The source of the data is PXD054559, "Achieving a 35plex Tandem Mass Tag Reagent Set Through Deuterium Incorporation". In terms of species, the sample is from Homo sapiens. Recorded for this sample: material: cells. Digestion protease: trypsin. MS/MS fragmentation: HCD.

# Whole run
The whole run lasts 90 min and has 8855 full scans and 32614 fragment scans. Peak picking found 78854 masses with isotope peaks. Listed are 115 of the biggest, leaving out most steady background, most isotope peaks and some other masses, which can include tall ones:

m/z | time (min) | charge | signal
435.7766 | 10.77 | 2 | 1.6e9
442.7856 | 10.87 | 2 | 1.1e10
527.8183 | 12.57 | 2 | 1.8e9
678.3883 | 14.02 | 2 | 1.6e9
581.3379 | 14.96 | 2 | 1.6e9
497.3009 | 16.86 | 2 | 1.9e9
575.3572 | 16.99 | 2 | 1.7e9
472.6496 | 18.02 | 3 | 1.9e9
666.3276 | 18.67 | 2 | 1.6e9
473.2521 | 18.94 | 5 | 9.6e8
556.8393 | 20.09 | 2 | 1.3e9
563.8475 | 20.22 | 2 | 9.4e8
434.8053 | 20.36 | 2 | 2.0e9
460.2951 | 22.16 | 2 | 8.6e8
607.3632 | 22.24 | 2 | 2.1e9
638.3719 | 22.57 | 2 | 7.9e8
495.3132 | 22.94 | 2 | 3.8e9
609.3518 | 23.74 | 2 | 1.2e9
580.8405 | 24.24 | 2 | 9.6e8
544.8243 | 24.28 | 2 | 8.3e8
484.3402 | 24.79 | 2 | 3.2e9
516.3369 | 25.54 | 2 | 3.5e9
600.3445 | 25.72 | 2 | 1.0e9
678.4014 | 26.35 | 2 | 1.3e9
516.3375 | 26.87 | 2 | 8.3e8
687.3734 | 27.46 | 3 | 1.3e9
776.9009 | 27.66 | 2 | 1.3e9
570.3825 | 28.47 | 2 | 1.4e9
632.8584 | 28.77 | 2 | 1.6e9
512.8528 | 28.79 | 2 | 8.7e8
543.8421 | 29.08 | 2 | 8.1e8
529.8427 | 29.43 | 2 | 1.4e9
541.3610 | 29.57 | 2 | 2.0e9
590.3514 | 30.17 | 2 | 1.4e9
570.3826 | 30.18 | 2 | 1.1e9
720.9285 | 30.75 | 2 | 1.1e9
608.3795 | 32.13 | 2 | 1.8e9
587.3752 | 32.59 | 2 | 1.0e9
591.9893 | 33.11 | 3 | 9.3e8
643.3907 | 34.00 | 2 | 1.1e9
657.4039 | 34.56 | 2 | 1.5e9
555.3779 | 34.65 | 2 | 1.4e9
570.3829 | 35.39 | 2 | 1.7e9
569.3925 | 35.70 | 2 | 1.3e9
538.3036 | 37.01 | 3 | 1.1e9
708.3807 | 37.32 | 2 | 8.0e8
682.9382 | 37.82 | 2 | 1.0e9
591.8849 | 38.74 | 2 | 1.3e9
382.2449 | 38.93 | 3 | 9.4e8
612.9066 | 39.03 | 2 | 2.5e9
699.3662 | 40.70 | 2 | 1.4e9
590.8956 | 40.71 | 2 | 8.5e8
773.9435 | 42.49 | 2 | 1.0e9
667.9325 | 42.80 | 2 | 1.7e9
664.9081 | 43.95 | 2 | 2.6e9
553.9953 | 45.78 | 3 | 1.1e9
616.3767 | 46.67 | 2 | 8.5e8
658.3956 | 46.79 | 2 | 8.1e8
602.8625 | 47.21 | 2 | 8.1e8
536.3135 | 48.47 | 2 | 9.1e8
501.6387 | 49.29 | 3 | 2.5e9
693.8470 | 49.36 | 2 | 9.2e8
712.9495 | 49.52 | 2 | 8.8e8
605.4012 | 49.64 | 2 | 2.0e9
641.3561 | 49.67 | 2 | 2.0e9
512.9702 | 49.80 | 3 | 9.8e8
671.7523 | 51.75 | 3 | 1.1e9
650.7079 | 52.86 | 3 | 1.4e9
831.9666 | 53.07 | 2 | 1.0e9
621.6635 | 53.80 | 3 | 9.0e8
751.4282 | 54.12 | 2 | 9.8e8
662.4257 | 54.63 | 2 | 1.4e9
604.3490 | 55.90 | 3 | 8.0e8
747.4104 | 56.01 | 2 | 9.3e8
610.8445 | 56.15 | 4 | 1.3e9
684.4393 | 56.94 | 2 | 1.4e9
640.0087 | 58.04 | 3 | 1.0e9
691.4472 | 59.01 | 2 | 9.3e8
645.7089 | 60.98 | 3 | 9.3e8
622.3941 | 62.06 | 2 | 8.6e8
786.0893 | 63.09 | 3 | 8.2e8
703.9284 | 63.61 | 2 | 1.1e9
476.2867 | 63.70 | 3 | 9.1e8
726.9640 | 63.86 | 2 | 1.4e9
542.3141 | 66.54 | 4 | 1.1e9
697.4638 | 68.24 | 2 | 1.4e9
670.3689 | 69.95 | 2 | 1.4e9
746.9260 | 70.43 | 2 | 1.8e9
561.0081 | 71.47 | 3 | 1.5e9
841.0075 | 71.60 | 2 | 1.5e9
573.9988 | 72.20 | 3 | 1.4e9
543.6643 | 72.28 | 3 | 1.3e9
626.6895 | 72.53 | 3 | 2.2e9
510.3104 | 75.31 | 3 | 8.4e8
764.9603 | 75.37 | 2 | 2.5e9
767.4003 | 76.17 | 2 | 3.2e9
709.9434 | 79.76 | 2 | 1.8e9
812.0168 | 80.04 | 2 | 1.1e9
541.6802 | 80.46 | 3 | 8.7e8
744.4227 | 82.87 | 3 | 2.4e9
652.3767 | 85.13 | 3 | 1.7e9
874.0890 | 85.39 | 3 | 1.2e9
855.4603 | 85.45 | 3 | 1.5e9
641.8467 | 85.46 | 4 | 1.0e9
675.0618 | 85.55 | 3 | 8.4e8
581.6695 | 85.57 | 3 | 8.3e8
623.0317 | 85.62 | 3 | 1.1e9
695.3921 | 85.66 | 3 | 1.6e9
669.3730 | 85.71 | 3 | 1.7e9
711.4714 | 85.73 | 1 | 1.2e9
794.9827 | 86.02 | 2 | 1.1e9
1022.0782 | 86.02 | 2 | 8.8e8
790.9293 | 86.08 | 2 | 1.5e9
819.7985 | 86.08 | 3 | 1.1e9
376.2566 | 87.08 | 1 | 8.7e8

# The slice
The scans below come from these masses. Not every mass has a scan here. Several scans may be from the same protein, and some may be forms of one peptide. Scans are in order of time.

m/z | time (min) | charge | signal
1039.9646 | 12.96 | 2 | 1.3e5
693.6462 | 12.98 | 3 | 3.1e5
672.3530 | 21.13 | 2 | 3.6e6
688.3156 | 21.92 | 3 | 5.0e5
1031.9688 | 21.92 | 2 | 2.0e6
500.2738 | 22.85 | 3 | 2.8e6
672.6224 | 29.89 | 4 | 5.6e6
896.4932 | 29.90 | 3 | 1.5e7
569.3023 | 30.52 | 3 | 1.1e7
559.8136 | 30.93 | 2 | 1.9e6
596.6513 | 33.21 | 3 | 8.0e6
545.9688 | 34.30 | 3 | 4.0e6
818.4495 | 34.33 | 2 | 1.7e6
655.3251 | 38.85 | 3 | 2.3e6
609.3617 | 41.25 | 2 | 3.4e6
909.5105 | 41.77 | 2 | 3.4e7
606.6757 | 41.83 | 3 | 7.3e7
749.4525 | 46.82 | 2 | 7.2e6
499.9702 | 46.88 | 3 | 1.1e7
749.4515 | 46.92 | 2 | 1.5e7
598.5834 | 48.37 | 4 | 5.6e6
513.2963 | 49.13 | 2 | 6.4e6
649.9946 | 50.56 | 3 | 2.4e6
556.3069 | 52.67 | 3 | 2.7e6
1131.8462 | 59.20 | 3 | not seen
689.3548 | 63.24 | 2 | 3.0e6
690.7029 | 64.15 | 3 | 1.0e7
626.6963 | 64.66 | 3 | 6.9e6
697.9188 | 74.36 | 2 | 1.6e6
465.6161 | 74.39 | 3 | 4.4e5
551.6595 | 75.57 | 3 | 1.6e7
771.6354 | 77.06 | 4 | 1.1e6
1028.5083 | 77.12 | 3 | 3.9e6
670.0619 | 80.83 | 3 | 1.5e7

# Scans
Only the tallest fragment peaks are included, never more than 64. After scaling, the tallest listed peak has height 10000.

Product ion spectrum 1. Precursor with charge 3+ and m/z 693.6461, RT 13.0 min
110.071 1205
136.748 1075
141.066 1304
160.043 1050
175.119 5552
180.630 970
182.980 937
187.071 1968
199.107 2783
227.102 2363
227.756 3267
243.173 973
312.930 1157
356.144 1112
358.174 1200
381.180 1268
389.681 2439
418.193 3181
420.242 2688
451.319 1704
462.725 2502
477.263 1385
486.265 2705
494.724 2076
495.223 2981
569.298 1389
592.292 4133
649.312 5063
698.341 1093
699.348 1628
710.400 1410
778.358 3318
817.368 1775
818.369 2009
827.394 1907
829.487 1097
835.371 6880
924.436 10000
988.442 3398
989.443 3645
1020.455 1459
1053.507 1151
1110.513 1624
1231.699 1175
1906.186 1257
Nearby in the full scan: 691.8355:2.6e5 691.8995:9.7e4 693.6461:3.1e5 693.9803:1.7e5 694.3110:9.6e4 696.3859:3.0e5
Likeliest peptide: [+304.2071]-DGDGEGAGGAPEEM[+15.9949]PVDR (0.99)
Source protein: Retinoic acid receptor RXR-beta (RXRB, P28702)
Assigned peaks:
mz,ion
175.12,y1
356.14,int(PEE)
420.24,b1
462.73,y8-CH4SO++
477.26,b2
486.27,y4
494.72,y8++
592.29,b3
649.31,b4
778.36,b5
817.37,b6-H2O
827.39,y7-CH4SO
835.37,b6
988.44,y8
989.44,y8 isotope
1020.46,b9

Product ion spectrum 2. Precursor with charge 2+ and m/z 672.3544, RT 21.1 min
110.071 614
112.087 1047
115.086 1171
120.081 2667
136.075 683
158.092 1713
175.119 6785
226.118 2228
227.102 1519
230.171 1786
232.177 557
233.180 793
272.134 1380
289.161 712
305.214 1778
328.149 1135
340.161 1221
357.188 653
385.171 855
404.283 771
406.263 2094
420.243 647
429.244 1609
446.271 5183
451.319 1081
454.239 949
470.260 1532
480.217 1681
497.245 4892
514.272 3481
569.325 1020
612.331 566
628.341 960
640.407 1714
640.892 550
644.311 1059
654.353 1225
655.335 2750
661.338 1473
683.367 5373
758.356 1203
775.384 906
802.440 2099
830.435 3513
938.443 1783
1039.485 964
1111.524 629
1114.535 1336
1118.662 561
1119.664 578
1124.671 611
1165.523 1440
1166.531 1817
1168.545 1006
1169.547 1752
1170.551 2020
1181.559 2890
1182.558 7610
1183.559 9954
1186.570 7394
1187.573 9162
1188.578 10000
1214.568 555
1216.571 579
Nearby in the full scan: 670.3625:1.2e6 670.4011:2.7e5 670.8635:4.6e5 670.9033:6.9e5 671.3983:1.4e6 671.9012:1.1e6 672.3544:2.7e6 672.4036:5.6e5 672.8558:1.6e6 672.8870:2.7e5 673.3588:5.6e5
Likeliest peptide: [+304.2071]-TYNFPQNR (0.99)
Source protein: Peptide chain release factor 1-like, mitochondrial (MTRF1L, Q9UGC7)
Assigned peaks:
mz,ion
112.09,imm. R-NH3
120.08,imm. F
136.08,imm. Y
158.09,y1-NH3
175.12,y1
272.13,y2-NH3
289.16,y2
305.21,cleaved tag
340.16,int(PQN)
406.26,b1
497.25,y4-NH3
514.27,y4
569.33,b2
644.31,y5-NH3
661.34,y5
683.37,b3
758.36,y6-NH3
775.38,y6
802.44,a4
830.44,b4
938.44,y7

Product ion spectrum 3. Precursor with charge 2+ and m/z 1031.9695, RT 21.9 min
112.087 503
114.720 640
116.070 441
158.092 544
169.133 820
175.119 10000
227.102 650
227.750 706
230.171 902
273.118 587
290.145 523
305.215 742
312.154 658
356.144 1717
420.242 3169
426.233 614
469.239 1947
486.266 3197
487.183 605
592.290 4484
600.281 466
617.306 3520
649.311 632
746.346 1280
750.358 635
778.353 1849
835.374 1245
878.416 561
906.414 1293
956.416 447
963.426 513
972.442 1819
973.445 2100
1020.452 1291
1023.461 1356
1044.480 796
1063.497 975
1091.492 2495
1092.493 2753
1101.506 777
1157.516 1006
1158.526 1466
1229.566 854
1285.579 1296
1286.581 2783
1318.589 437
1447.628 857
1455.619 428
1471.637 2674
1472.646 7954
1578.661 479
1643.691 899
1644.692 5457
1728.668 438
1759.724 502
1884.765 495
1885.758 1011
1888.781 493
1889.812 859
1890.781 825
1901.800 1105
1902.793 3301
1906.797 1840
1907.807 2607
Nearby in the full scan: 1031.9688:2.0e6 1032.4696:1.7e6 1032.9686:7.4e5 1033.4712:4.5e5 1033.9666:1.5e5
Compared with scan 1, the neutral mass is about 15.99 Da lighter. Shared peaks include scan 1's b1, b3, b4, b5, b6, b9, y1 and y4. Shifted by that mass: that scan's y8 to 972.44.
Likeliest peptide: [+304.2071]-DGDGEGAGGAPEEMPVDR (0.99)
Source protein: Retinoic acid receptor RXR-beta (RXRB, P28702)
Assigned peaks:
mz,ion
112.09,imm. R-NH3
158.09,y1-NH3
175.12,y1
227.10,int(PE)
273.12,y2-NH3
290.15,y2
305.22,cleaved tag
312.15,int(PVD)
356.14,int(PEE)
420.24,b1
469.24,y4-NH3
486.27,y4
487.18,int(PEEM)
592.29,b3
600.28,y5-NH3
617.31,y5
649.31,b4
746.35,y6
750.36,a5
778.35,b5
835.37,b6
878.42,a7
906.41,b7
963.43,b8
972.44,y8
973.45,y8 isotope
1020.45,b9
1023.46,precursor-NH3++
1063.50,a10
1091.49,b10
1092.49,b10 isotope
1157.52,y11
1285.58,y13
1471.64,y15
1643.69,y17

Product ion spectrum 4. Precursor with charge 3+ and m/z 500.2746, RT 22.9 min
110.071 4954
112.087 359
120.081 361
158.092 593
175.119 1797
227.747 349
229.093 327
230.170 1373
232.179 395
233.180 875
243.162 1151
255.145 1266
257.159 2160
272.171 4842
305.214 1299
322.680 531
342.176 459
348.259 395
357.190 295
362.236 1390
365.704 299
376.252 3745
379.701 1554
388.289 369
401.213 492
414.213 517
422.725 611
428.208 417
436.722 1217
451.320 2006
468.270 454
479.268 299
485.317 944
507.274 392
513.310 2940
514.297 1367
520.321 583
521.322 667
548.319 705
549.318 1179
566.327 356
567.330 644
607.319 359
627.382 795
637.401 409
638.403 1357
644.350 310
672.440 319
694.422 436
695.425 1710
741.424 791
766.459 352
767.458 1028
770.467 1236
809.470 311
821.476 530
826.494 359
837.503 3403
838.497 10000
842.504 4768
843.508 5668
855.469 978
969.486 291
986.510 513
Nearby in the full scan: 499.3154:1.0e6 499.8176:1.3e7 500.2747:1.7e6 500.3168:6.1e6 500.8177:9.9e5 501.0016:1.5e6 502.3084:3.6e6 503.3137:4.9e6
Likeliest peptide: [+304.2071]-AHMNNIIEPR (0.99)
Source protein: Spindle and centriole-associated protein 1 (SPICE1, Q8N0Z3)
Assigned peaks:
mz,ion
110.07,imm. H
112.09,imm. R-NH3
158.09,y1-NH3
175.12,y1
255.15,y2-NH3
257.16,b2++
272.17,y2
305.21,cleaved tag
322.68,b3++
342.18,int(NNI)
348.26,a1
376.25,b1
379.70,b4++
401.21,y3
428.21,b5-NH3++
436.72,b5++
485.32,a2
513.31,b2
514.30,y4
627.38,y5
644.35,b3
741.42,y6
855.47,y7
969.49,y8-NH3
986.51,y8

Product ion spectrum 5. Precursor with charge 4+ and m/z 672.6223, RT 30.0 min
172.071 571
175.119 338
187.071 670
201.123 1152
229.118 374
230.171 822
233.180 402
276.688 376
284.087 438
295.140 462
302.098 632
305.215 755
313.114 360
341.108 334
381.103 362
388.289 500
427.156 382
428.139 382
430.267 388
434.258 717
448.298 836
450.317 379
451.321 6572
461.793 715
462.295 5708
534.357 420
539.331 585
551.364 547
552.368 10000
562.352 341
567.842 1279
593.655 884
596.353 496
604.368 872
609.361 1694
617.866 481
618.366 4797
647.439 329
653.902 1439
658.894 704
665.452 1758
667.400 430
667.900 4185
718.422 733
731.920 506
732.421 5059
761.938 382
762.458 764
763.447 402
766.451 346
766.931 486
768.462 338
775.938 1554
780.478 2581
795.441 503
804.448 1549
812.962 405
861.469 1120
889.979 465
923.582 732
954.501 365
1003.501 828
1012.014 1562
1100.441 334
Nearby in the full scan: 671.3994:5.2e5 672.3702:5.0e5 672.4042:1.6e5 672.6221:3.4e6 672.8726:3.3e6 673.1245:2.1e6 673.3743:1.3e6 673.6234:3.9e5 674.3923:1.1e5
Likeliest peptide: [+304.2071]-EGK[+304.2071]PGGTVESGNGEDLTK[+304.2071] (0.99)
Source protein: Lariat debranching enzyme (DBR1, Q9UK59)
Assigned peaks:
mz,ion
172.07,int(GN)
187.07,int(GE)
201.12,int(TV)
229.12,int(VE)
276.69,y2++
284.09,int(GED-H2O)
302.10,int(GED)
305.22,cleaved tag
434.26,b1
451.32,y1
462.30,b3++
534.36,y2-H2O
539.33,b5++
552.37,y2
567.84,b6++
609.36,b7-H2O++
618.37,b7++
647.44,y3-H2O
658.89,b8-H2O++
665.45,y3
667.90,b8++
732.42,b9++
763.45,y4-NH3
766.93,b10-H2O++
775.94,b10++
780.48,y4
795.44,b11-H2O++
804.45,b11++
861.47,b12++
889.98,b13++
923.58,b3
954.50,b14++
1003.50,b15-NH3++
1012.01,b15++

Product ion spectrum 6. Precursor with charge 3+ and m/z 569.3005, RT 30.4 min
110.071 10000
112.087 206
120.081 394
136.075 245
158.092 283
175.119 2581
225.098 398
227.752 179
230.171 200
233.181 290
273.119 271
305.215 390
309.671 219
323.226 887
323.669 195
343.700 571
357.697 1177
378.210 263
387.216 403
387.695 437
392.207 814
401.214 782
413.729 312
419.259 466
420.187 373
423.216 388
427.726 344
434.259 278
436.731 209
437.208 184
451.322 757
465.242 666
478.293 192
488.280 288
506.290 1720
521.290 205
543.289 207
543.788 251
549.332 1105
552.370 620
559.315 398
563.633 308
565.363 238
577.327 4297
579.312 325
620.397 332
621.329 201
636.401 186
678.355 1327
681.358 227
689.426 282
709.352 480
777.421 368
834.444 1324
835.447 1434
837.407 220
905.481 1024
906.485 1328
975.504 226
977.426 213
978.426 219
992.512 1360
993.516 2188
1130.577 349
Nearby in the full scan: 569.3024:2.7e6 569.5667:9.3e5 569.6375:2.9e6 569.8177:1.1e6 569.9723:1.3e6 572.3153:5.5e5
Likeliest peptide: [+304.2071]-NSAHSAGVGAIFDR (0.99)
Source protein: Retinoic acid receptor RXR-beta (RXRB, P28702) (or a close relative)
Assigned peaks:
mz,ion
110.07,imm. H
112.09,imm. R-NH3
120.08,imm. F
158.09,y1-NH3
175.12,y1
225.10,int(HS)
273.12,y2-NH3
305.22,cleaved tag
357.70,b4++
392.21,b5-H2O++
401.21,b5++
419.26,b1
420.19,y3-NH3
427.73,b6-H2O++
436.73,b6++
437.21,y3
465.24,b7++
478.29,a2
488.28,b2-H2O
506.29,b2
543.29,b9++
543.79,b9++ isotope
549.33,a3
559.32,b3-H2O
563.63,precursor-NH3+++
577.33,b3
621.33,y5
678.36,y6
777.42,y7
834.44,y8
905.48,y9
975.50,y10-NH3
992.51,y10

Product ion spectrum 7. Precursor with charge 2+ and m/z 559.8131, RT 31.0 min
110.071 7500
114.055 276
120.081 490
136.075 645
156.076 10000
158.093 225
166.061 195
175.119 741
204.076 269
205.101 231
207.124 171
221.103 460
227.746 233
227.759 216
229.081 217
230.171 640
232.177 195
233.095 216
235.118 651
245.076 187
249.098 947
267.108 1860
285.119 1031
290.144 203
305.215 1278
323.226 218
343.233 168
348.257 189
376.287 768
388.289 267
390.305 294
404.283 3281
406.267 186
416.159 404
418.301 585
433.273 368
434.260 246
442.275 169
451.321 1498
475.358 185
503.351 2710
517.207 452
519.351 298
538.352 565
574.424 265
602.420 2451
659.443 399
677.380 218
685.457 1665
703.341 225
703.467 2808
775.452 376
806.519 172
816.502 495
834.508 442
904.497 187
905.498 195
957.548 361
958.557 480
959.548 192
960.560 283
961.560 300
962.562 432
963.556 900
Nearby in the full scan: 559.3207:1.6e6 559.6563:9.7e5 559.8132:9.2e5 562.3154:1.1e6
Likeliest peptide: [+304.2071]-VVVTMEH (0.99)
Source protein: Succinyl-CoA:3-ketoacid coenzyme A transferase 1, mitochondrial (OXCT1, P55809)
Assigned peaks:
mz,ion
110.07,imm. H
156.08,y1
205.10,int(TM-CO)
233.10,int(TM)
267.11,y2-H2O
285.12,y2
305.22,cleaved tag
376.29,a1
404.28,b1
416.16,y3
475.36,a2
503.35,b2
517.21,y4
574.42,a3
602.42,b3
685.46,b4-H2O
703.47,b4
816.50,b5-H2O
834.51,b5
963.56,b6

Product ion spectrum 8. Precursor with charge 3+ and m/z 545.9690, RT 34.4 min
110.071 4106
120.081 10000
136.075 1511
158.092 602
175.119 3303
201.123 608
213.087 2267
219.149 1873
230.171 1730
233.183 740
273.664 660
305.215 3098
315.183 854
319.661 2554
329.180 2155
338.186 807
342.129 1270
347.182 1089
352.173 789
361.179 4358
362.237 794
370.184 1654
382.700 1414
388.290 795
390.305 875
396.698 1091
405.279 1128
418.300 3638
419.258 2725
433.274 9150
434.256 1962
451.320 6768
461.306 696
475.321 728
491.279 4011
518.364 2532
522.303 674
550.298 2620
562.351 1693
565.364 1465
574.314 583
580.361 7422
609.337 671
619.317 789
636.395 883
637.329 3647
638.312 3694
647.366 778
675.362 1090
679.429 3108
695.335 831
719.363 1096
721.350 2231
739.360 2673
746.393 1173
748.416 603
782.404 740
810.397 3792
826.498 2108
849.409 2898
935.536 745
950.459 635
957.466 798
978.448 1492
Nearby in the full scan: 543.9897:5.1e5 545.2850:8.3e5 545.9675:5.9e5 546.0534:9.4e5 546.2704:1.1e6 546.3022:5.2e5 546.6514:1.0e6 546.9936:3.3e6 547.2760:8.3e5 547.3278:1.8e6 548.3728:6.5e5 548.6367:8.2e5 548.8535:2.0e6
Likeliest peptide: [+304.2071]-EGM[+15.9949]TAFVEK[+304.2071] (0.99)
Source protein: Enoyl-CoA hydratase, mitochondrial (ECHS1, P30084)
Assigned peaks:
mz,ion
120.08,imm. F
305.22,cleaved tag
434.26,b1
451.32,y1
491.28,b2
562.35,y2-H2O
574.31,b3-CH4SO
580.36,y2
638.31,b3
675.36,b4-CH4SO
679.43,y3
721.35,b4-H2O
739.36,b4
782.40,a5
810.40,b5
826.50,y4
957.47,b6

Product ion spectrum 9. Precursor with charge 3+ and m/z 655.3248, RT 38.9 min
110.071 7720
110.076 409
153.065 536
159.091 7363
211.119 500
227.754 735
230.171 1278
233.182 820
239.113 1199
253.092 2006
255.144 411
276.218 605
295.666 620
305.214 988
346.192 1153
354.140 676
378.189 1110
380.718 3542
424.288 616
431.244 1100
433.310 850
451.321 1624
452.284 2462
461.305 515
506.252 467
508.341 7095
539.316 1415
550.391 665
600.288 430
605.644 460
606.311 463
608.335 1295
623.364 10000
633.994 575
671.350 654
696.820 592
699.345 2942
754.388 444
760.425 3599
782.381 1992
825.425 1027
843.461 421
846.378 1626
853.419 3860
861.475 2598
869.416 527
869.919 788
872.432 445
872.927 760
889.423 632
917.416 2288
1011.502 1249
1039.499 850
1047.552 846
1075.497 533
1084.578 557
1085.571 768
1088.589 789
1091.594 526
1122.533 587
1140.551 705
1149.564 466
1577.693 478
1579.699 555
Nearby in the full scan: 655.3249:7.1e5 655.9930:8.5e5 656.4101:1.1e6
Likeliest peptide: [+304.2071]-FSC[+57.0215]M[+15.9949]AWTHDGK[+304.2071] (0.99)
Source protein: Prolyl endopeptidase (PREP, P48147)
Assigned peaks:
mz,ion
110.07,imm. H
159.09,imm. W
211.12,int(TH-CO)
239.11,int(TH)
253.09,int(HD)
305.21,cleaved tag
354.14,int(THD)
380.72,y4++
424.29,a1
431.24,y5++
433.31,y1-H2O
451.32,y1
452.28,b1
508.34,y2
539.32,b2
623.36,y3
633.99,precursor-CH4SO+++
671.35,a3
699.35,b3
760.43,y4
782.38,b4-CH4SO
843.46,y5-H2O
846.38,b4
853.42,b5-CH4SO
861.48,y5
889.42,a5
917.42,b5
1039.50,b6-CH4SO
1047.55,y6
1140.55,b7-CH4SO

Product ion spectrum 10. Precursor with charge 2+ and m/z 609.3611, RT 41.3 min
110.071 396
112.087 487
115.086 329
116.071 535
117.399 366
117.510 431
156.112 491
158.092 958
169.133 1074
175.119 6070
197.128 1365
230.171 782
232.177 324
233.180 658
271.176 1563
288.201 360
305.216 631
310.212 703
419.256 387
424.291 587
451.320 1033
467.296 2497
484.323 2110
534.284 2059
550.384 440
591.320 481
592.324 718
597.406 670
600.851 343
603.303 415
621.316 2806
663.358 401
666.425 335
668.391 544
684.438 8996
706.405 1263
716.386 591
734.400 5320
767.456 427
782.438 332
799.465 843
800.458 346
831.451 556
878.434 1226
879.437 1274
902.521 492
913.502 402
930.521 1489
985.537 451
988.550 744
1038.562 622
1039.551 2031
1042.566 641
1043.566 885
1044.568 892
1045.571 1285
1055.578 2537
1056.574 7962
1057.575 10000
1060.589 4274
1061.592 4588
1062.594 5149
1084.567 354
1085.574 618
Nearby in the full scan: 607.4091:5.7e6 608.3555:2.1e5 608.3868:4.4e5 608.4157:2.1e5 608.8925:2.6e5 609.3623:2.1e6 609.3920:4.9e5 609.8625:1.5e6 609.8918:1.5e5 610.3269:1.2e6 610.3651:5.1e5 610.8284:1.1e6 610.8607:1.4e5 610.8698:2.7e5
Likeliest peptide: [+304.2071]-NDSLPVLR (0.99)
Source protein: Isoform 5 of Mitochondrial fission factor (MFF, Q9GZY8-5)
Assigned peaks:
mz,ion
112.09,imm. R-NH3
158.09,y1-NH3
175.12,y1
271.18,y2-NH3
288.20,y2
305.22,cleaved tag
310.21,int(LPV)
419.26,b1
467.30,y4-NH3
484.32,y4
534.28,b2
597.41,y5
600.85,precursor-NH3++
603.30,b3-H2O
621.32,b3
666.43,y6-H2O
684.44,y6
706.41,a4
716.39,b4-H2O
734.40,b4
782.44,y7-NH3
799.47,y7
831.45,b5
902.52,a6
930.52,b6

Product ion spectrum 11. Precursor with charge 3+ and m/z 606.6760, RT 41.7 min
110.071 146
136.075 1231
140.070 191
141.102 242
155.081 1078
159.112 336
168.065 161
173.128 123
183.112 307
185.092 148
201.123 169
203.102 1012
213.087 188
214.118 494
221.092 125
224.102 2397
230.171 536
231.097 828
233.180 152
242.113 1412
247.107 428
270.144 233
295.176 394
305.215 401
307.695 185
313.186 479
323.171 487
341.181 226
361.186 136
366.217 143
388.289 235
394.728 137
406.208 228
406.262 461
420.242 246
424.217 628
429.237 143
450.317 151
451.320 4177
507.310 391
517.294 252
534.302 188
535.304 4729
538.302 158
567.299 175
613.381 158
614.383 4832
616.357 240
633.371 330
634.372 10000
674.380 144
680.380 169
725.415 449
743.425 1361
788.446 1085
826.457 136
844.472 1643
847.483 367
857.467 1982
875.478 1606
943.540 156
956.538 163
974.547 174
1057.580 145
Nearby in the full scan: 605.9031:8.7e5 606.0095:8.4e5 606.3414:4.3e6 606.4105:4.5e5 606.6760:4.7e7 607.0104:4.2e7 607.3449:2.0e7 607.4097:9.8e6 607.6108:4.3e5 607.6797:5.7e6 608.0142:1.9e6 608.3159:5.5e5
Likeliest peptide: [+304.2071]-TEVPGSVTEYK[+304.2071] (0.99)
Source protein: Mannose-6-phosphate isomerase (MPI, P34949)
Assigned peaks:
mz,ion
136.08,imm. Y
155.08,int(PG)
173.13,int(VT-CO)
183.11,int(VT-H2O)
201.12,int(VT)
203.10,int(TE-CO)
213.09,int(TE-H2O)
224.10,int(PGS-H2O)
231.10,int(TE)
242.11,int(PGS)
305.22,cleaved tag
307.70,y2++
341.18,int(VPGS)
406.26,b1
451.32,y1
507.31,a2
517.29,b2-H2O
535.30,b2
614.38,y2
616.36,b3-H2O
634.37,b3
725.42,y3-H2O
743.43,y3
788.45,b5
826.46,y4-H2O
844.47,y4
847.48,a6
857.47,b6-H2O
875.48,b6
943.54,y5
956.54,b7-H2O
974.55,b7
1057.58,b8-H2O

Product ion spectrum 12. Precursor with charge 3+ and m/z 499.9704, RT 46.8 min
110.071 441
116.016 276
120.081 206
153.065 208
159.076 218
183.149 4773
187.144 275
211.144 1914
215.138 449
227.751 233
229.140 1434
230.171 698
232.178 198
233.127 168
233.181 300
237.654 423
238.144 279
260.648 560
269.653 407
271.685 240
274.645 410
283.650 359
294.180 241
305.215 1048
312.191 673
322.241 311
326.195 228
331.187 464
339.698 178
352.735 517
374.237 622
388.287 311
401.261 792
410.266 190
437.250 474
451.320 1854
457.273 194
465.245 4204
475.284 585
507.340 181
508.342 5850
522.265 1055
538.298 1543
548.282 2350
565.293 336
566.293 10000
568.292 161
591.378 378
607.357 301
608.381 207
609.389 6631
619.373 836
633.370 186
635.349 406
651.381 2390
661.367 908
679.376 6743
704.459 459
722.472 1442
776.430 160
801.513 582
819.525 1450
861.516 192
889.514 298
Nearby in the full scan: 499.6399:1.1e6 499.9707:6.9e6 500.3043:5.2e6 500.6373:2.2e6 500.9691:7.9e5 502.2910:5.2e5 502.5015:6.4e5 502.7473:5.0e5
Likeliest peptide: [+304.2071]-C[+57.0215]TLPLTGK[+304.2071] (0.99)
Source protein: Succinyl-CoA:3-ketoacid coenzyme A transferase 1, mitochondrial (OXCT1, P55809)
Assigned peaks:
mz,ion
159.08,int(TG)
183.15,int(LP-CO)
187.14,int(TL-CO)
211.14,int(LP)
215.14,int(TL)
294.18,int(TLP-H2O)
305.22,cleaved tag
312.19,int(TLP)
352.74,y4-H2O++
401.26,y5-H2O++
410.27,y5++
437.25,a1
451.32,y1
465.25,b1
508.34,y2
538.30,a2
548.28,b2-H2O
566.29,b2
591.38,y3-H2O
609.39,y3
651.38,a3
661.37,b3-H2O
679.38,b3
704.46,y4-H2O
722.47,y4
776.43,b4
801.51,y5-H2O
819.53,y5
861.52,a5
889.51,b5

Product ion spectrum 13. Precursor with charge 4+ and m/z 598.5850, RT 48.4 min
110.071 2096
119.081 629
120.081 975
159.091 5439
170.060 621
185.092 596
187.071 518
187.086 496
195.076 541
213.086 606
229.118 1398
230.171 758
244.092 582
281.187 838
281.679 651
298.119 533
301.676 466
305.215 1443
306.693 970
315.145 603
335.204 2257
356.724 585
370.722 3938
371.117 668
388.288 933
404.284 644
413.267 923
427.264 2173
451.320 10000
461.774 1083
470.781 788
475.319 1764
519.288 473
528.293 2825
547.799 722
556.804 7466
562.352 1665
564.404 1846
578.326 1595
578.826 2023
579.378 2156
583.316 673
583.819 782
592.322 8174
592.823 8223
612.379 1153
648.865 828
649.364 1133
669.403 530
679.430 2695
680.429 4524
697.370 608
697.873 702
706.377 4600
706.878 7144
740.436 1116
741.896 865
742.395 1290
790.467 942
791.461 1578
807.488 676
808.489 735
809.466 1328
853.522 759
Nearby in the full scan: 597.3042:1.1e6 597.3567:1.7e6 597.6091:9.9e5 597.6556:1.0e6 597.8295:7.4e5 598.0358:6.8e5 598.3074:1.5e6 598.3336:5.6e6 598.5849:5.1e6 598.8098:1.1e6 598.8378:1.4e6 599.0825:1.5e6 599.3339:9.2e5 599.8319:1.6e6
Likeliest peptide: [+304.2071]-VAHGALSDGAIDAVETQK[+304.2071] at M+1 (0.99)
Source protein: Germinal-center associated nuclear protein (MCM3AP, O60318)
Assigned peaks:
mz,ion
110.07,imm. H
187.07,int(DA)
229.12,int(ID)
244.09,int(DGA)
281.68,y2-NH3++
305.22,cleaved tag
306.69,b3++
335.20,b4++
370.72,b5++
404.28,b1
427.26,b6++
451.32,y1
461.77,b7-H2O++
470.78,b7++
475.32,b2
519.29,b8-H2O++
528.29,b8++
547.80,y7++
556.80,b9++
562.35,y2-NH3
579.38,y2
583.32,b10-H2O++
583.82,b10-H2O++ isotope
592.32,b10++
592.82,b10++ isotope
612.38,b3
648.87,b11++
649.36,b11++ isotope
669.40,b4
680.43,y3
697.37,b12-H2O++
697.87,b12-H2O++ isotope
706.38,b12++
706.88,b12++ isotope
740.44,b5
741.90,b13++
742.40,b13++ isotope
791.46,y4-H2O
809.47,y4
853.52,b6

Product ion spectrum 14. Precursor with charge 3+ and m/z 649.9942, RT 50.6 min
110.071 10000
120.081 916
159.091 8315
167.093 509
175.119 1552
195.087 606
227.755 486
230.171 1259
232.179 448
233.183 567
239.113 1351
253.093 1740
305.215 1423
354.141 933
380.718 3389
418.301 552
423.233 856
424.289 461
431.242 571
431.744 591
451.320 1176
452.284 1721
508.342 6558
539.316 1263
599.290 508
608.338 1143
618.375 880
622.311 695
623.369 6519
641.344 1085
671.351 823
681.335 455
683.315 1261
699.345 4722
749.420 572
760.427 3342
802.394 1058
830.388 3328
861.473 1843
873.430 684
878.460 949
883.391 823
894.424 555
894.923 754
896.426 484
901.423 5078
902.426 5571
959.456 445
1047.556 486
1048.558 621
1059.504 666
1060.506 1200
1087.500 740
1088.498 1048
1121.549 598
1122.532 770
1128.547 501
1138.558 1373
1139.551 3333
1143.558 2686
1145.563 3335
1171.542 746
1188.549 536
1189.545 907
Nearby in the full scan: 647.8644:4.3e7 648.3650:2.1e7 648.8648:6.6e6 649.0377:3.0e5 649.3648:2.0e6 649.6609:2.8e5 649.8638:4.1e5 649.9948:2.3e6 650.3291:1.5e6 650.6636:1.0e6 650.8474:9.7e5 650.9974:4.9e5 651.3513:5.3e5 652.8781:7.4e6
Compared with scan 9, the neutral mass is about 15.99 Da lighter. Shared peaks include scan 9's y1, y2, y3, y4, y4++, y5, y5++ and y6. Shifted by that mass: scan 9's b4 to 830.39, b5 to 901.42.
Likeliest peptide: [+304.2071]-FSC[+57.0215]MAWTHDGK[+304.2071] (0.99)
Source protein: Prolyl endopeptidase (PREP, P48147)
Assigned peaks:
mz,ion
110.07,imm. H
120.08,imm. F
159.09,imm. W
239.11,int(TH)
253.09,int(HD)
305.22,cleaved tag
354.14,int(THD)
380.72,y4++
424.29,a1
431.24,y5++
431.74,y5++ isotope
451.32,y1
452.28,b1
508.34,y2
539.32,b2
623.37,y3
671.35,a3
681.34,b3-H2O
699.35,b3
760.43,y4
802.39,a4
830.39,b4
861.47,y5
873.43,a5
901.42,b5
902.43,b5 isotope
1047.56,y6
1048.56,y6 isotope
1059.50,a6
1087.50,b6
1188.55,b7
Probably co-isolated: [+304.2071]-LAEMETFR (2+, m/z 650.85): y1 175.12, y3 423.23, b3 618.38, y5 683.32, b4 749.42, b5 878.46

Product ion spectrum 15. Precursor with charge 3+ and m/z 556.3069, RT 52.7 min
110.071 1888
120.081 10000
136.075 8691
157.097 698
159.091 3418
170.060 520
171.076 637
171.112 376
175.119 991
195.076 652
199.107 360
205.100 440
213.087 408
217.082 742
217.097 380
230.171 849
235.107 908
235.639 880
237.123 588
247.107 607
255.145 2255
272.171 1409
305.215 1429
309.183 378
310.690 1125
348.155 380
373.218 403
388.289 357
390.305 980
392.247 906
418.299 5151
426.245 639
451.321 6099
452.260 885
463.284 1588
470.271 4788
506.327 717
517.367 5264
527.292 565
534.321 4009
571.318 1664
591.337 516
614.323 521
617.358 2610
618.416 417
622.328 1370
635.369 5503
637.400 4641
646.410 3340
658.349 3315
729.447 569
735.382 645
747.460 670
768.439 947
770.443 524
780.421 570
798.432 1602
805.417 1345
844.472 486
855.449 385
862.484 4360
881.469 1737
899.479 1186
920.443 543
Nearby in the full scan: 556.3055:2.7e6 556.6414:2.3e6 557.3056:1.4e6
Likeliest peptide: [+304.2071]-LVETDFSTPTPR (0.90)
Source protein: Mis18-binding protein 1 (MIS18BP1, Q6P0N0)
Assigned peaks:
mz,ion
120.08,imm. F
171.11,int(TP-CO)
175.12,y1
199.11,int(TP)
217.08,int(TD)
217.10,int(FS-H2O)
235.11,int(FS)
235.64,y4++
255.15,y2-NH3
272.17,y2
305.22,cleaved tag
373.22,y3
390.31,a1
418.30,b1
452.26,y4-H2O
470.27,y4
517.37,b2
571.32,y5
618.42,a3
646.41,b3
658.35,y6
729.45,b4-H2O
747.46,b4
805.42,y7
844.47,b5-H2O
862.48,b5
920.44,y8

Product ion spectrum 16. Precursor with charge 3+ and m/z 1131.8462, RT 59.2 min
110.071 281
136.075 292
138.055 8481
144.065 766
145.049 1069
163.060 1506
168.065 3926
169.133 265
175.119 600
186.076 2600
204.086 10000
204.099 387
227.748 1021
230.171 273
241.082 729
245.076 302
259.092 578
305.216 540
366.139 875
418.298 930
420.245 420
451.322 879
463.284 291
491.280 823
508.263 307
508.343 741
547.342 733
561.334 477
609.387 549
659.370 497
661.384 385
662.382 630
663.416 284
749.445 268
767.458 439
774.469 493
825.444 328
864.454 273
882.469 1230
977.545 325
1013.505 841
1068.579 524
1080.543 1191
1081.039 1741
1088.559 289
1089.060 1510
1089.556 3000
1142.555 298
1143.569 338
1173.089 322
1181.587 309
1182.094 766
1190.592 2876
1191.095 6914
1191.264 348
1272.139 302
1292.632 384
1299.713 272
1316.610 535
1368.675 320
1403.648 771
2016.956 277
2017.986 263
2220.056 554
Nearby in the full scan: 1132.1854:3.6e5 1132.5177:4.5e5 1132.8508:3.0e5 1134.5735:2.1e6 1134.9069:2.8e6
Likeliest peptide: [+304.2071]-LEN[+1216.4229]LSSSEMGYTATLTR (0.90)
Source protein: Lysosomal alpha-glucosidase (GAA, P10253)
Assigned peaks:
mz,ion
136.08,imm. Y
138.06,HexNAc fragment
144.07,HexNAc fragment
168.07,HexNAc-2H2O
175.12,y1
186.08,HexNAc-H2O
204.09,HexNAc
305.22,cleaved tag
366.14,HexHexNAc
418.30,b1
547.34,b2
561.33,y5
661.38,b3
662.38,y6
774.47,b4
825.44,y7
864.45,y8-H2O
882.47,y8
1013.51,y9
1089.06,Y0++
1089.56,Y0++ isotope
1142.56,y10
1190.59,Y1++
1191.10,Y1++ isotope
1316.61,y12
1403.65,y13

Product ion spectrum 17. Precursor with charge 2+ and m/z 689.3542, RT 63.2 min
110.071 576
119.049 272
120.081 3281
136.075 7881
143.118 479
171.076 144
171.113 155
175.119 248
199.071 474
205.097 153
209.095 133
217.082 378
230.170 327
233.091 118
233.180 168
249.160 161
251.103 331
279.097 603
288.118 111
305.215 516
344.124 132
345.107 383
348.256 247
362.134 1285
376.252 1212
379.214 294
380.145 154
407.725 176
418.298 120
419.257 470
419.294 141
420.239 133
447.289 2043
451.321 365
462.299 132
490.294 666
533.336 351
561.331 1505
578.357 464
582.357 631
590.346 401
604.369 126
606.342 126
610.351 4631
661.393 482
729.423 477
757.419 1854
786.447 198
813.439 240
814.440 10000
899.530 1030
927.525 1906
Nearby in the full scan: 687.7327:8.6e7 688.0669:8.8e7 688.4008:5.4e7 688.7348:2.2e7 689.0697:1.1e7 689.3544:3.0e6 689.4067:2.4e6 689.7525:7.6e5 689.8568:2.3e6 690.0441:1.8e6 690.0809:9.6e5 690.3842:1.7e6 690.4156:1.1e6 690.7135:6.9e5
Likeliest peptide: unassigned

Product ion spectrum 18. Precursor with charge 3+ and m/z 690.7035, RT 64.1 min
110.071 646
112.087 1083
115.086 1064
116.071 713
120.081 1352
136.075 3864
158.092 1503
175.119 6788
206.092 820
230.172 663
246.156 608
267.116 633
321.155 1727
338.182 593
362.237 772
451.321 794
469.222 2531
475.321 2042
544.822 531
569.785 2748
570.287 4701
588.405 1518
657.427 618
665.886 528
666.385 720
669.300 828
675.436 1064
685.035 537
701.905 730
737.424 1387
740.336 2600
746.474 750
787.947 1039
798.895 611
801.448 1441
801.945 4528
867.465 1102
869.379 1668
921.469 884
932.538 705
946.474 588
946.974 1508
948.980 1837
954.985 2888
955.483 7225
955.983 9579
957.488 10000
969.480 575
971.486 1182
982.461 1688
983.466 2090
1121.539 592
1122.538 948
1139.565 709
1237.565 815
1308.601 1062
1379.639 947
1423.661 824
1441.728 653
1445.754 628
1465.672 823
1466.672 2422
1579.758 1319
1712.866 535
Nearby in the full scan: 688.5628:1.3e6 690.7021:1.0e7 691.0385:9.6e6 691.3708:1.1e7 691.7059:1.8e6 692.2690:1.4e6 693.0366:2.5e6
Likeliest peptide: [+304.2071]-GIISAADRLEAAEMYR (0.99)
Source protein: Uridine 5'-monophosphate synthase (UMPS, P11172)
Assigned peaks:
mz,ion
112.09,imm. R-NH3
136.08,imm. Y
158.09,y1-NH3
175.12,y1
321.16,y2-NH3
338.18,y2
362.24,b1
469.22,y3
475.32,b2
544.82,b8++
569.79,y9++
588.41,b3
657.43,b4-H2O
665.89,b10++
666.39,b10++ isotope
669.30,y5
675.44,b4
685.04,precursor-NH3+++
740.34,y6
746.47,b5
801.45,b13++
869.38,y7
932.54,b7
982.46,y8
983.47,y8 isotope
1121.54,y9-NH3
1465.67,y13-NH3

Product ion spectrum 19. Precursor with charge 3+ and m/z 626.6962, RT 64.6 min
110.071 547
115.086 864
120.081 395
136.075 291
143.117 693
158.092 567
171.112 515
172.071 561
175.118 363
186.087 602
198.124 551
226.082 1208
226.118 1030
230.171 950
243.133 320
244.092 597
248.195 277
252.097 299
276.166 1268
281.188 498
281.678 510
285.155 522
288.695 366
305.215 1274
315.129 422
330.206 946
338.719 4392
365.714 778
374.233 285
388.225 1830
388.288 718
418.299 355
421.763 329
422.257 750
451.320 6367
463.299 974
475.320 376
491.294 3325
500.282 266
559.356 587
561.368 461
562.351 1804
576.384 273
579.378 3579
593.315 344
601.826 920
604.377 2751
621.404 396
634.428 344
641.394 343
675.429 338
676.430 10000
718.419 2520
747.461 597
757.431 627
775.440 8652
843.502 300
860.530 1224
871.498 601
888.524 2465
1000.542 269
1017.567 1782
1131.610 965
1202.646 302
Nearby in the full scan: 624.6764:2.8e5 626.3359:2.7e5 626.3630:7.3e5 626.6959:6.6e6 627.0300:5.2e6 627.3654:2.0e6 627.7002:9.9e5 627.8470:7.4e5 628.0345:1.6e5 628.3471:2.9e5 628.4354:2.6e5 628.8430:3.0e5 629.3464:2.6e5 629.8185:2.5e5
Likeliest peptide: [+304.2071]-WLNGLENAPQK[+304.2071] (0.99)
Source protein: Isoform T1 of Sestrin-1 (SESN1, Q9Y6P5-2) (or a close relative)
Assigned peaks:
mz,ion
143.12,int(GL-CO)
158.09,int(NA-CO)
171.11,int(GL)
172.07,int(NG)
186.09,int(NA)
198.12,int(PQ-CO)
226.08,int(EN-H2O)
226.12,int(PQ)
243.13,int(LE)
244.09,int(EN)
281.68,y2-NH3++
285.16,int(LNG)
305.22,cleaved tag
315.13,int(ENA)
330.21,y3-NH3++
338.72,y3++
374.23,y4++
451.32,y1
463.30,a1
491.29,b1
561.37,y2-H2O
562.35,y2-NH3
576.38,a2
579.38,y2
604.38,b2
676.43,y3
718.42,b3
747.46,y4
757.43,b4-H2O
775.44,b4
860.53,a5
871.50,b5-NH3
888.52,b5
1000.54,b6-NH3
1017.57,b6
1131.61,b7
1202.65,b8

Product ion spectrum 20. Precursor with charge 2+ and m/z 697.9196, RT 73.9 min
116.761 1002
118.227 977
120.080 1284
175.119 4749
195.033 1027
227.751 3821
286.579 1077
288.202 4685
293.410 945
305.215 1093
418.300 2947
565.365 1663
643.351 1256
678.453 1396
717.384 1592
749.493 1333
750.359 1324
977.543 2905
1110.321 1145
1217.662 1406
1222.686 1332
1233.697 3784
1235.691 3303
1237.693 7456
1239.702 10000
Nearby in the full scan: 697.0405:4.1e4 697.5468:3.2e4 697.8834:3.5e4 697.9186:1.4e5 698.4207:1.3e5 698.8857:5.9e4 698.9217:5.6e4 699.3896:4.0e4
Likeliest peptide: [+304.2071]-IFIAAASEIR (0.99)
Source protein: BBSome complex member BBS7 (BBS7, Q8IWZ6)
Assigned peaks:
mz,ion
120.08,imm. F
175.12,y1
288.20,y2
305.22,cleaved tag
418.30,b1
565.37,b2
678.45,b3
717.38,y7
749.49,b4
977.54,y9

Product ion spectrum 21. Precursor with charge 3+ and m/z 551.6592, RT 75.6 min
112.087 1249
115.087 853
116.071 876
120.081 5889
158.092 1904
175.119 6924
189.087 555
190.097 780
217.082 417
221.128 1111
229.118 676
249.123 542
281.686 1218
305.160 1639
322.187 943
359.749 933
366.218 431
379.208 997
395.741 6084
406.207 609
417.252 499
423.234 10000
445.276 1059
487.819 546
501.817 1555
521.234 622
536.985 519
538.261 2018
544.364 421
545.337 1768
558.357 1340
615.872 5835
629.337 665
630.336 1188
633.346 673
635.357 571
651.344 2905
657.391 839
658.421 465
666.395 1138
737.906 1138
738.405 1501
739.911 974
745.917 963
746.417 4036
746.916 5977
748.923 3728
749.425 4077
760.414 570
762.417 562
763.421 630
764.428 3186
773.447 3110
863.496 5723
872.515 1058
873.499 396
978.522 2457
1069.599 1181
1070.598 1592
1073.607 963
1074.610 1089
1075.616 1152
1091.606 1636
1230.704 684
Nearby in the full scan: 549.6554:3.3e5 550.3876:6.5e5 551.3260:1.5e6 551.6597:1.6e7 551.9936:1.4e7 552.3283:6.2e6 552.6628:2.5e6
Likeliest peptide: [+304.2071]-TRIDVLLDTFR (0.99)
Source protein: Activating signal cointegrator 1 complex subunit 1 (ASCC1, Q8N9N2)
Assigned peaks:
mz,ion
112.09,imm. R-NH3
120.08,imm. F
158.09,y1-NH3
175.12,y1
189.09,int(DT-CO)
217.08,int(DT)
221.13,int(TF-CO)
229.12,int(ID)
249.12,int(TF)
281.69,b2++
305.16,y2-NH3
322.19,y2
395.74,b4++
406.21,y3-NH3
423.23,y3
445.28,b5++
501.82,b6++
521.23,y4-NH3
538.26,y4
545.34,b2-NH3
558.36,b7++
615.87,b8++
651.34,y5
657.39,b9-H2O++
658.42,b3-NH3
666.40,b9++
746.42,y6-H2O
764.43,y6
773.45,b4-NH3
863.50,y7
872.52,b5-NH3
978.52,y8
1091.61,y9

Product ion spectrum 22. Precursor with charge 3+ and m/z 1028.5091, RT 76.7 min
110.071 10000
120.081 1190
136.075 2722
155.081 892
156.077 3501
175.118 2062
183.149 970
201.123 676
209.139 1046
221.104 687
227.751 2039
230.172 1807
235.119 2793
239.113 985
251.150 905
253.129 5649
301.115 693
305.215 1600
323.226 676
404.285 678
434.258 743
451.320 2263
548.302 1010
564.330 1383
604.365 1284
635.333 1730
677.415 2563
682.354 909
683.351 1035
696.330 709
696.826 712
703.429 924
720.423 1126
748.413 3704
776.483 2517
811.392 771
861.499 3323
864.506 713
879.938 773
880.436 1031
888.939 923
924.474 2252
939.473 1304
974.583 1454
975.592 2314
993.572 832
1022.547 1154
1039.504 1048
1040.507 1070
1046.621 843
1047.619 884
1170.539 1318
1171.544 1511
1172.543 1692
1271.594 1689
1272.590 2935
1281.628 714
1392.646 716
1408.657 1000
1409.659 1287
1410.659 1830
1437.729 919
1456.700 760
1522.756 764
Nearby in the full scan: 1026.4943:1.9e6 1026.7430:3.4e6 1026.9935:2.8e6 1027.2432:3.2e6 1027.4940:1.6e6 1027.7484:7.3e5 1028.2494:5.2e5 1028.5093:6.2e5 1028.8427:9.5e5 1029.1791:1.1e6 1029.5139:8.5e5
Likeliest peptide: [+304.2071]-ENSLILAGGDC[+57.0215]QLHTMDLETGTFTR (0.99)
Source protein: THO complex subunit 6 (THOC6, Q86W42)
Assigned peaks:
mz,ion
110.07,imm. H
120.08,imm. F
175.12,y1
301.12,int(AGGD)
305.22,cleaved tag
434.26,b1
548.30,b2
635.33,b3
682.35,y6
720.42,a4
748.41,b4
811.39,y7
861.50,b5
924.47,y8
974.58,b6
1039.50,y9
1040.51,y9 isotope
1170.54,y10
1171.54,y10 isotope
1172.54,y10 2nd isotope
1271.59,y11
1408.66,y12
1409.66,y12 isotope
1410.66,y12 2nd isotope

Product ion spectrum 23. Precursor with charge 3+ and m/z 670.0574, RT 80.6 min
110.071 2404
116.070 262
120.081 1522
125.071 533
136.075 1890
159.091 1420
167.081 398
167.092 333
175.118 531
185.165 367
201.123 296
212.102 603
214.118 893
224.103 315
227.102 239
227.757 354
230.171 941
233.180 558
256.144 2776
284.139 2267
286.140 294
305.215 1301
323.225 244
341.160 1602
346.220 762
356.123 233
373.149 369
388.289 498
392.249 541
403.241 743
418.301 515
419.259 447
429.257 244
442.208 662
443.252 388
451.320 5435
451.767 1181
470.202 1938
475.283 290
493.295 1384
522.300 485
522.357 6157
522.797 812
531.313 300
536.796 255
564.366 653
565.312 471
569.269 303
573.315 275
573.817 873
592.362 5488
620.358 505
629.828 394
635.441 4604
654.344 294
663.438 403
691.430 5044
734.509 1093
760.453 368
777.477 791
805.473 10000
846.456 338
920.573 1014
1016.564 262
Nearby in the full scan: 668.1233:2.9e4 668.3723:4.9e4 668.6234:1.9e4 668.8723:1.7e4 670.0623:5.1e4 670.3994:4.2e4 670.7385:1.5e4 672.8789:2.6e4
Likeliest peptide: [+304.2071]-STVVNPWGEVLAK[+304.2071] (0.90)
Source protein: Omega-amidase NIT2 (NIT2, Q9NQR4)
Assigned peaks:
mz,ion
159.09,imm. W
201.12,int(TV)
212.10,int(NP)
214.12,int(VN)
256.14,int(PW-CO)
284.14,int(PW)
286.14,int(GEV)
305.22,cleaved tag
341.16,int(PWG)
373.15,int(WGE)
392.25,b1
451.32,y1
470.20,int(PWGE)
475.28,b2-H2O
493.30,b2
522.36,y2
564.37,a3
569.27,int(PWGEV)
592.36,b3
635.44,y3
663.44,a4
691.43,b4
734.51,y4
777.48,a5
805.47,b5
920.57,y6

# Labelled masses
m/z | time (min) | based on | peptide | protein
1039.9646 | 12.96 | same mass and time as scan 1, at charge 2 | [+304.2071]-DGDGEGAGGAPEEM[+15.9949]PVDR | RXRB
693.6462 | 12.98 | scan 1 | [+304.2071]-DGDGEGAGGAPEEM[+15.9949]PVDR | RXRB
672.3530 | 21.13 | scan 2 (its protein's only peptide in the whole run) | [+304.2071]-TYNFPQNR | MTRF1L (rests on one peptide)
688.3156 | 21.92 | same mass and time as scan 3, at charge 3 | [+304.2071]-DGDGEGAGGAPEEMPVDR | RXRB
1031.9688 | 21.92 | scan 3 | [+304.2071]-DGDGEGAGGAPEEMPVDR | RXRB
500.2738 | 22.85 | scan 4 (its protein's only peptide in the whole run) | [+304.2071]-AHMNNIIEPR | SPICE1 (rests on one peptide)
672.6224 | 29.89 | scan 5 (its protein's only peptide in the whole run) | [+304.2071]-EGK[+304.2071]PGGTVESGNGEDLTK[+304.2071] | DBR1 (rests on one peptide)
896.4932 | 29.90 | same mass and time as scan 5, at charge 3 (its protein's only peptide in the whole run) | [+304.2071]-EGK[+304.2071]PGGTVESGNGEDLTK[+304.2071] | DBR1 (rests on one peptide)
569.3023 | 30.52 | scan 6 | [+304.2071]-NSAHSAGVGAIFDR | RXRB (or a close relative)
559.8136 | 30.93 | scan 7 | [+304.2071]-VVVTMEH | OXCT1
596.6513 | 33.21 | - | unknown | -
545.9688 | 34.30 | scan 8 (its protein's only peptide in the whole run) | [+304.2071]-EGM[+15.9949]TAFVEK[+304.2071] | ECHS1 (rests on one peptide)
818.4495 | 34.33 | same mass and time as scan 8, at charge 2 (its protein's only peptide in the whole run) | [+304.2071]-EGM[+15.9949]TAFVEK[+304.2071] | ECHS1 (rests on one peptide)
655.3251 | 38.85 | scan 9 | [+304.2071]-FSC[+57.0215]M[+15.9949]AWTHDGK[+304.2071] | PREP
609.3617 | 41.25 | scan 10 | [+304.2071]-NDSLPVLR | MFF
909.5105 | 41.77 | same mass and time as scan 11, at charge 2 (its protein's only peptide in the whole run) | [+304.2071]-TEVPGSVTEYK[+304.2071] | MPI (rests on one peptide)
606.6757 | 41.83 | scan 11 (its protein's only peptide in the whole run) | [+304.2071]-TEVPGSVTEYK[+304.2071] | MPI (rests on one peptide)
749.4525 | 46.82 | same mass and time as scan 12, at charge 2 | [+304.2071]-C[+57.0215]TLPLTGK[+304.2071] | OXCT1
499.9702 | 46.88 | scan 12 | [+304.2071]-C[+57.0215]TLPLTGK[+304.2071] | OXCT1
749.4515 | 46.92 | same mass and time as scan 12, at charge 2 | [+304.2071]-C[+57.0215]TLPLTGK[+304.2071] | OXCT1
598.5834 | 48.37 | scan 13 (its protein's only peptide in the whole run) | [+304.2071]-VAHGALSDGAIDAVETQK[+304.2071] at M+1 | MCM3AP (rests on one peptide)
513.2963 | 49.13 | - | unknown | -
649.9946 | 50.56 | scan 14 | [+304.2071]-FSC[+57.0215]MAWTHDGK[+304.2071] | PREP
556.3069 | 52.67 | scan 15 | [+304.2071]-LVETDFSTPTPR | MIS18BP1
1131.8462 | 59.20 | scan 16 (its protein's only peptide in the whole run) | [+304.2071]-LEN[+1216.4229]LSSSEMGYTATLTR | GAA (rests on one peptide)
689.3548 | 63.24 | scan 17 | unknown | -
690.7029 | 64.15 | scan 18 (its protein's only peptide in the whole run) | [+304.2071]-GIISAADRLEAAEMYR | UMPS (rests on one peptide)
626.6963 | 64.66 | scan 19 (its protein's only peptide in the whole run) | [+304.2071]-WLNGLENAPQK[+304.2071] | SESN1 (or a close relative) (rests on one peptide)
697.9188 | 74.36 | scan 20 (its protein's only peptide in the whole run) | [+304.2071]-IFIAAASEIR | BBS7 (rests on one peptide)
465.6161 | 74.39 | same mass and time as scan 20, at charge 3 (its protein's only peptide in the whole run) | [+304.2071]-IFIAAASEIR | BBS7 (rests on one peptide)
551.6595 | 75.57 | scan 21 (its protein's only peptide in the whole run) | [+304.2071]-TRIDVLLDTFR | ASCC1 (rests on one peptide)
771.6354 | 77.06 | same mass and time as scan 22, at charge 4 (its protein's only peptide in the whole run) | [+304.2071]-ENSLILAGGDC[+57.0215]QLHTMDLETGTFTR | THOC6 (rests on one peptide)
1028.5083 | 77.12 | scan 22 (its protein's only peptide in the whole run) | [+304.2071]-ENSLILAGGDC[+57.0215]QLHTMDLETGTFTR | THOC6 (rests on one peptide)
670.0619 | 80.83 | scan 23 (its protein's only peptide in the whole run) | [+304.2071]-STVVNPWGEVLAK[+304.2071] | NIT2 (rests on one peptide)

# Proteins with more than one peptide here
- Scans 1, 3 and 6: 2 peptides of Retinoic acid receptor RXR-beta (RXRB, P28702). These scans cover residues 286-303 and 406-419 of its 533 residues. 1 of the peptides could also come from a close relative.
- Scans 7 and 12: 2 peptides of Succinyl-CoA:3-ketoacid coenzyme A transferase 1, mitochondrial (OXCT1, P55809). These scans cover residues 437-443 and 456-463 of its 520 residues.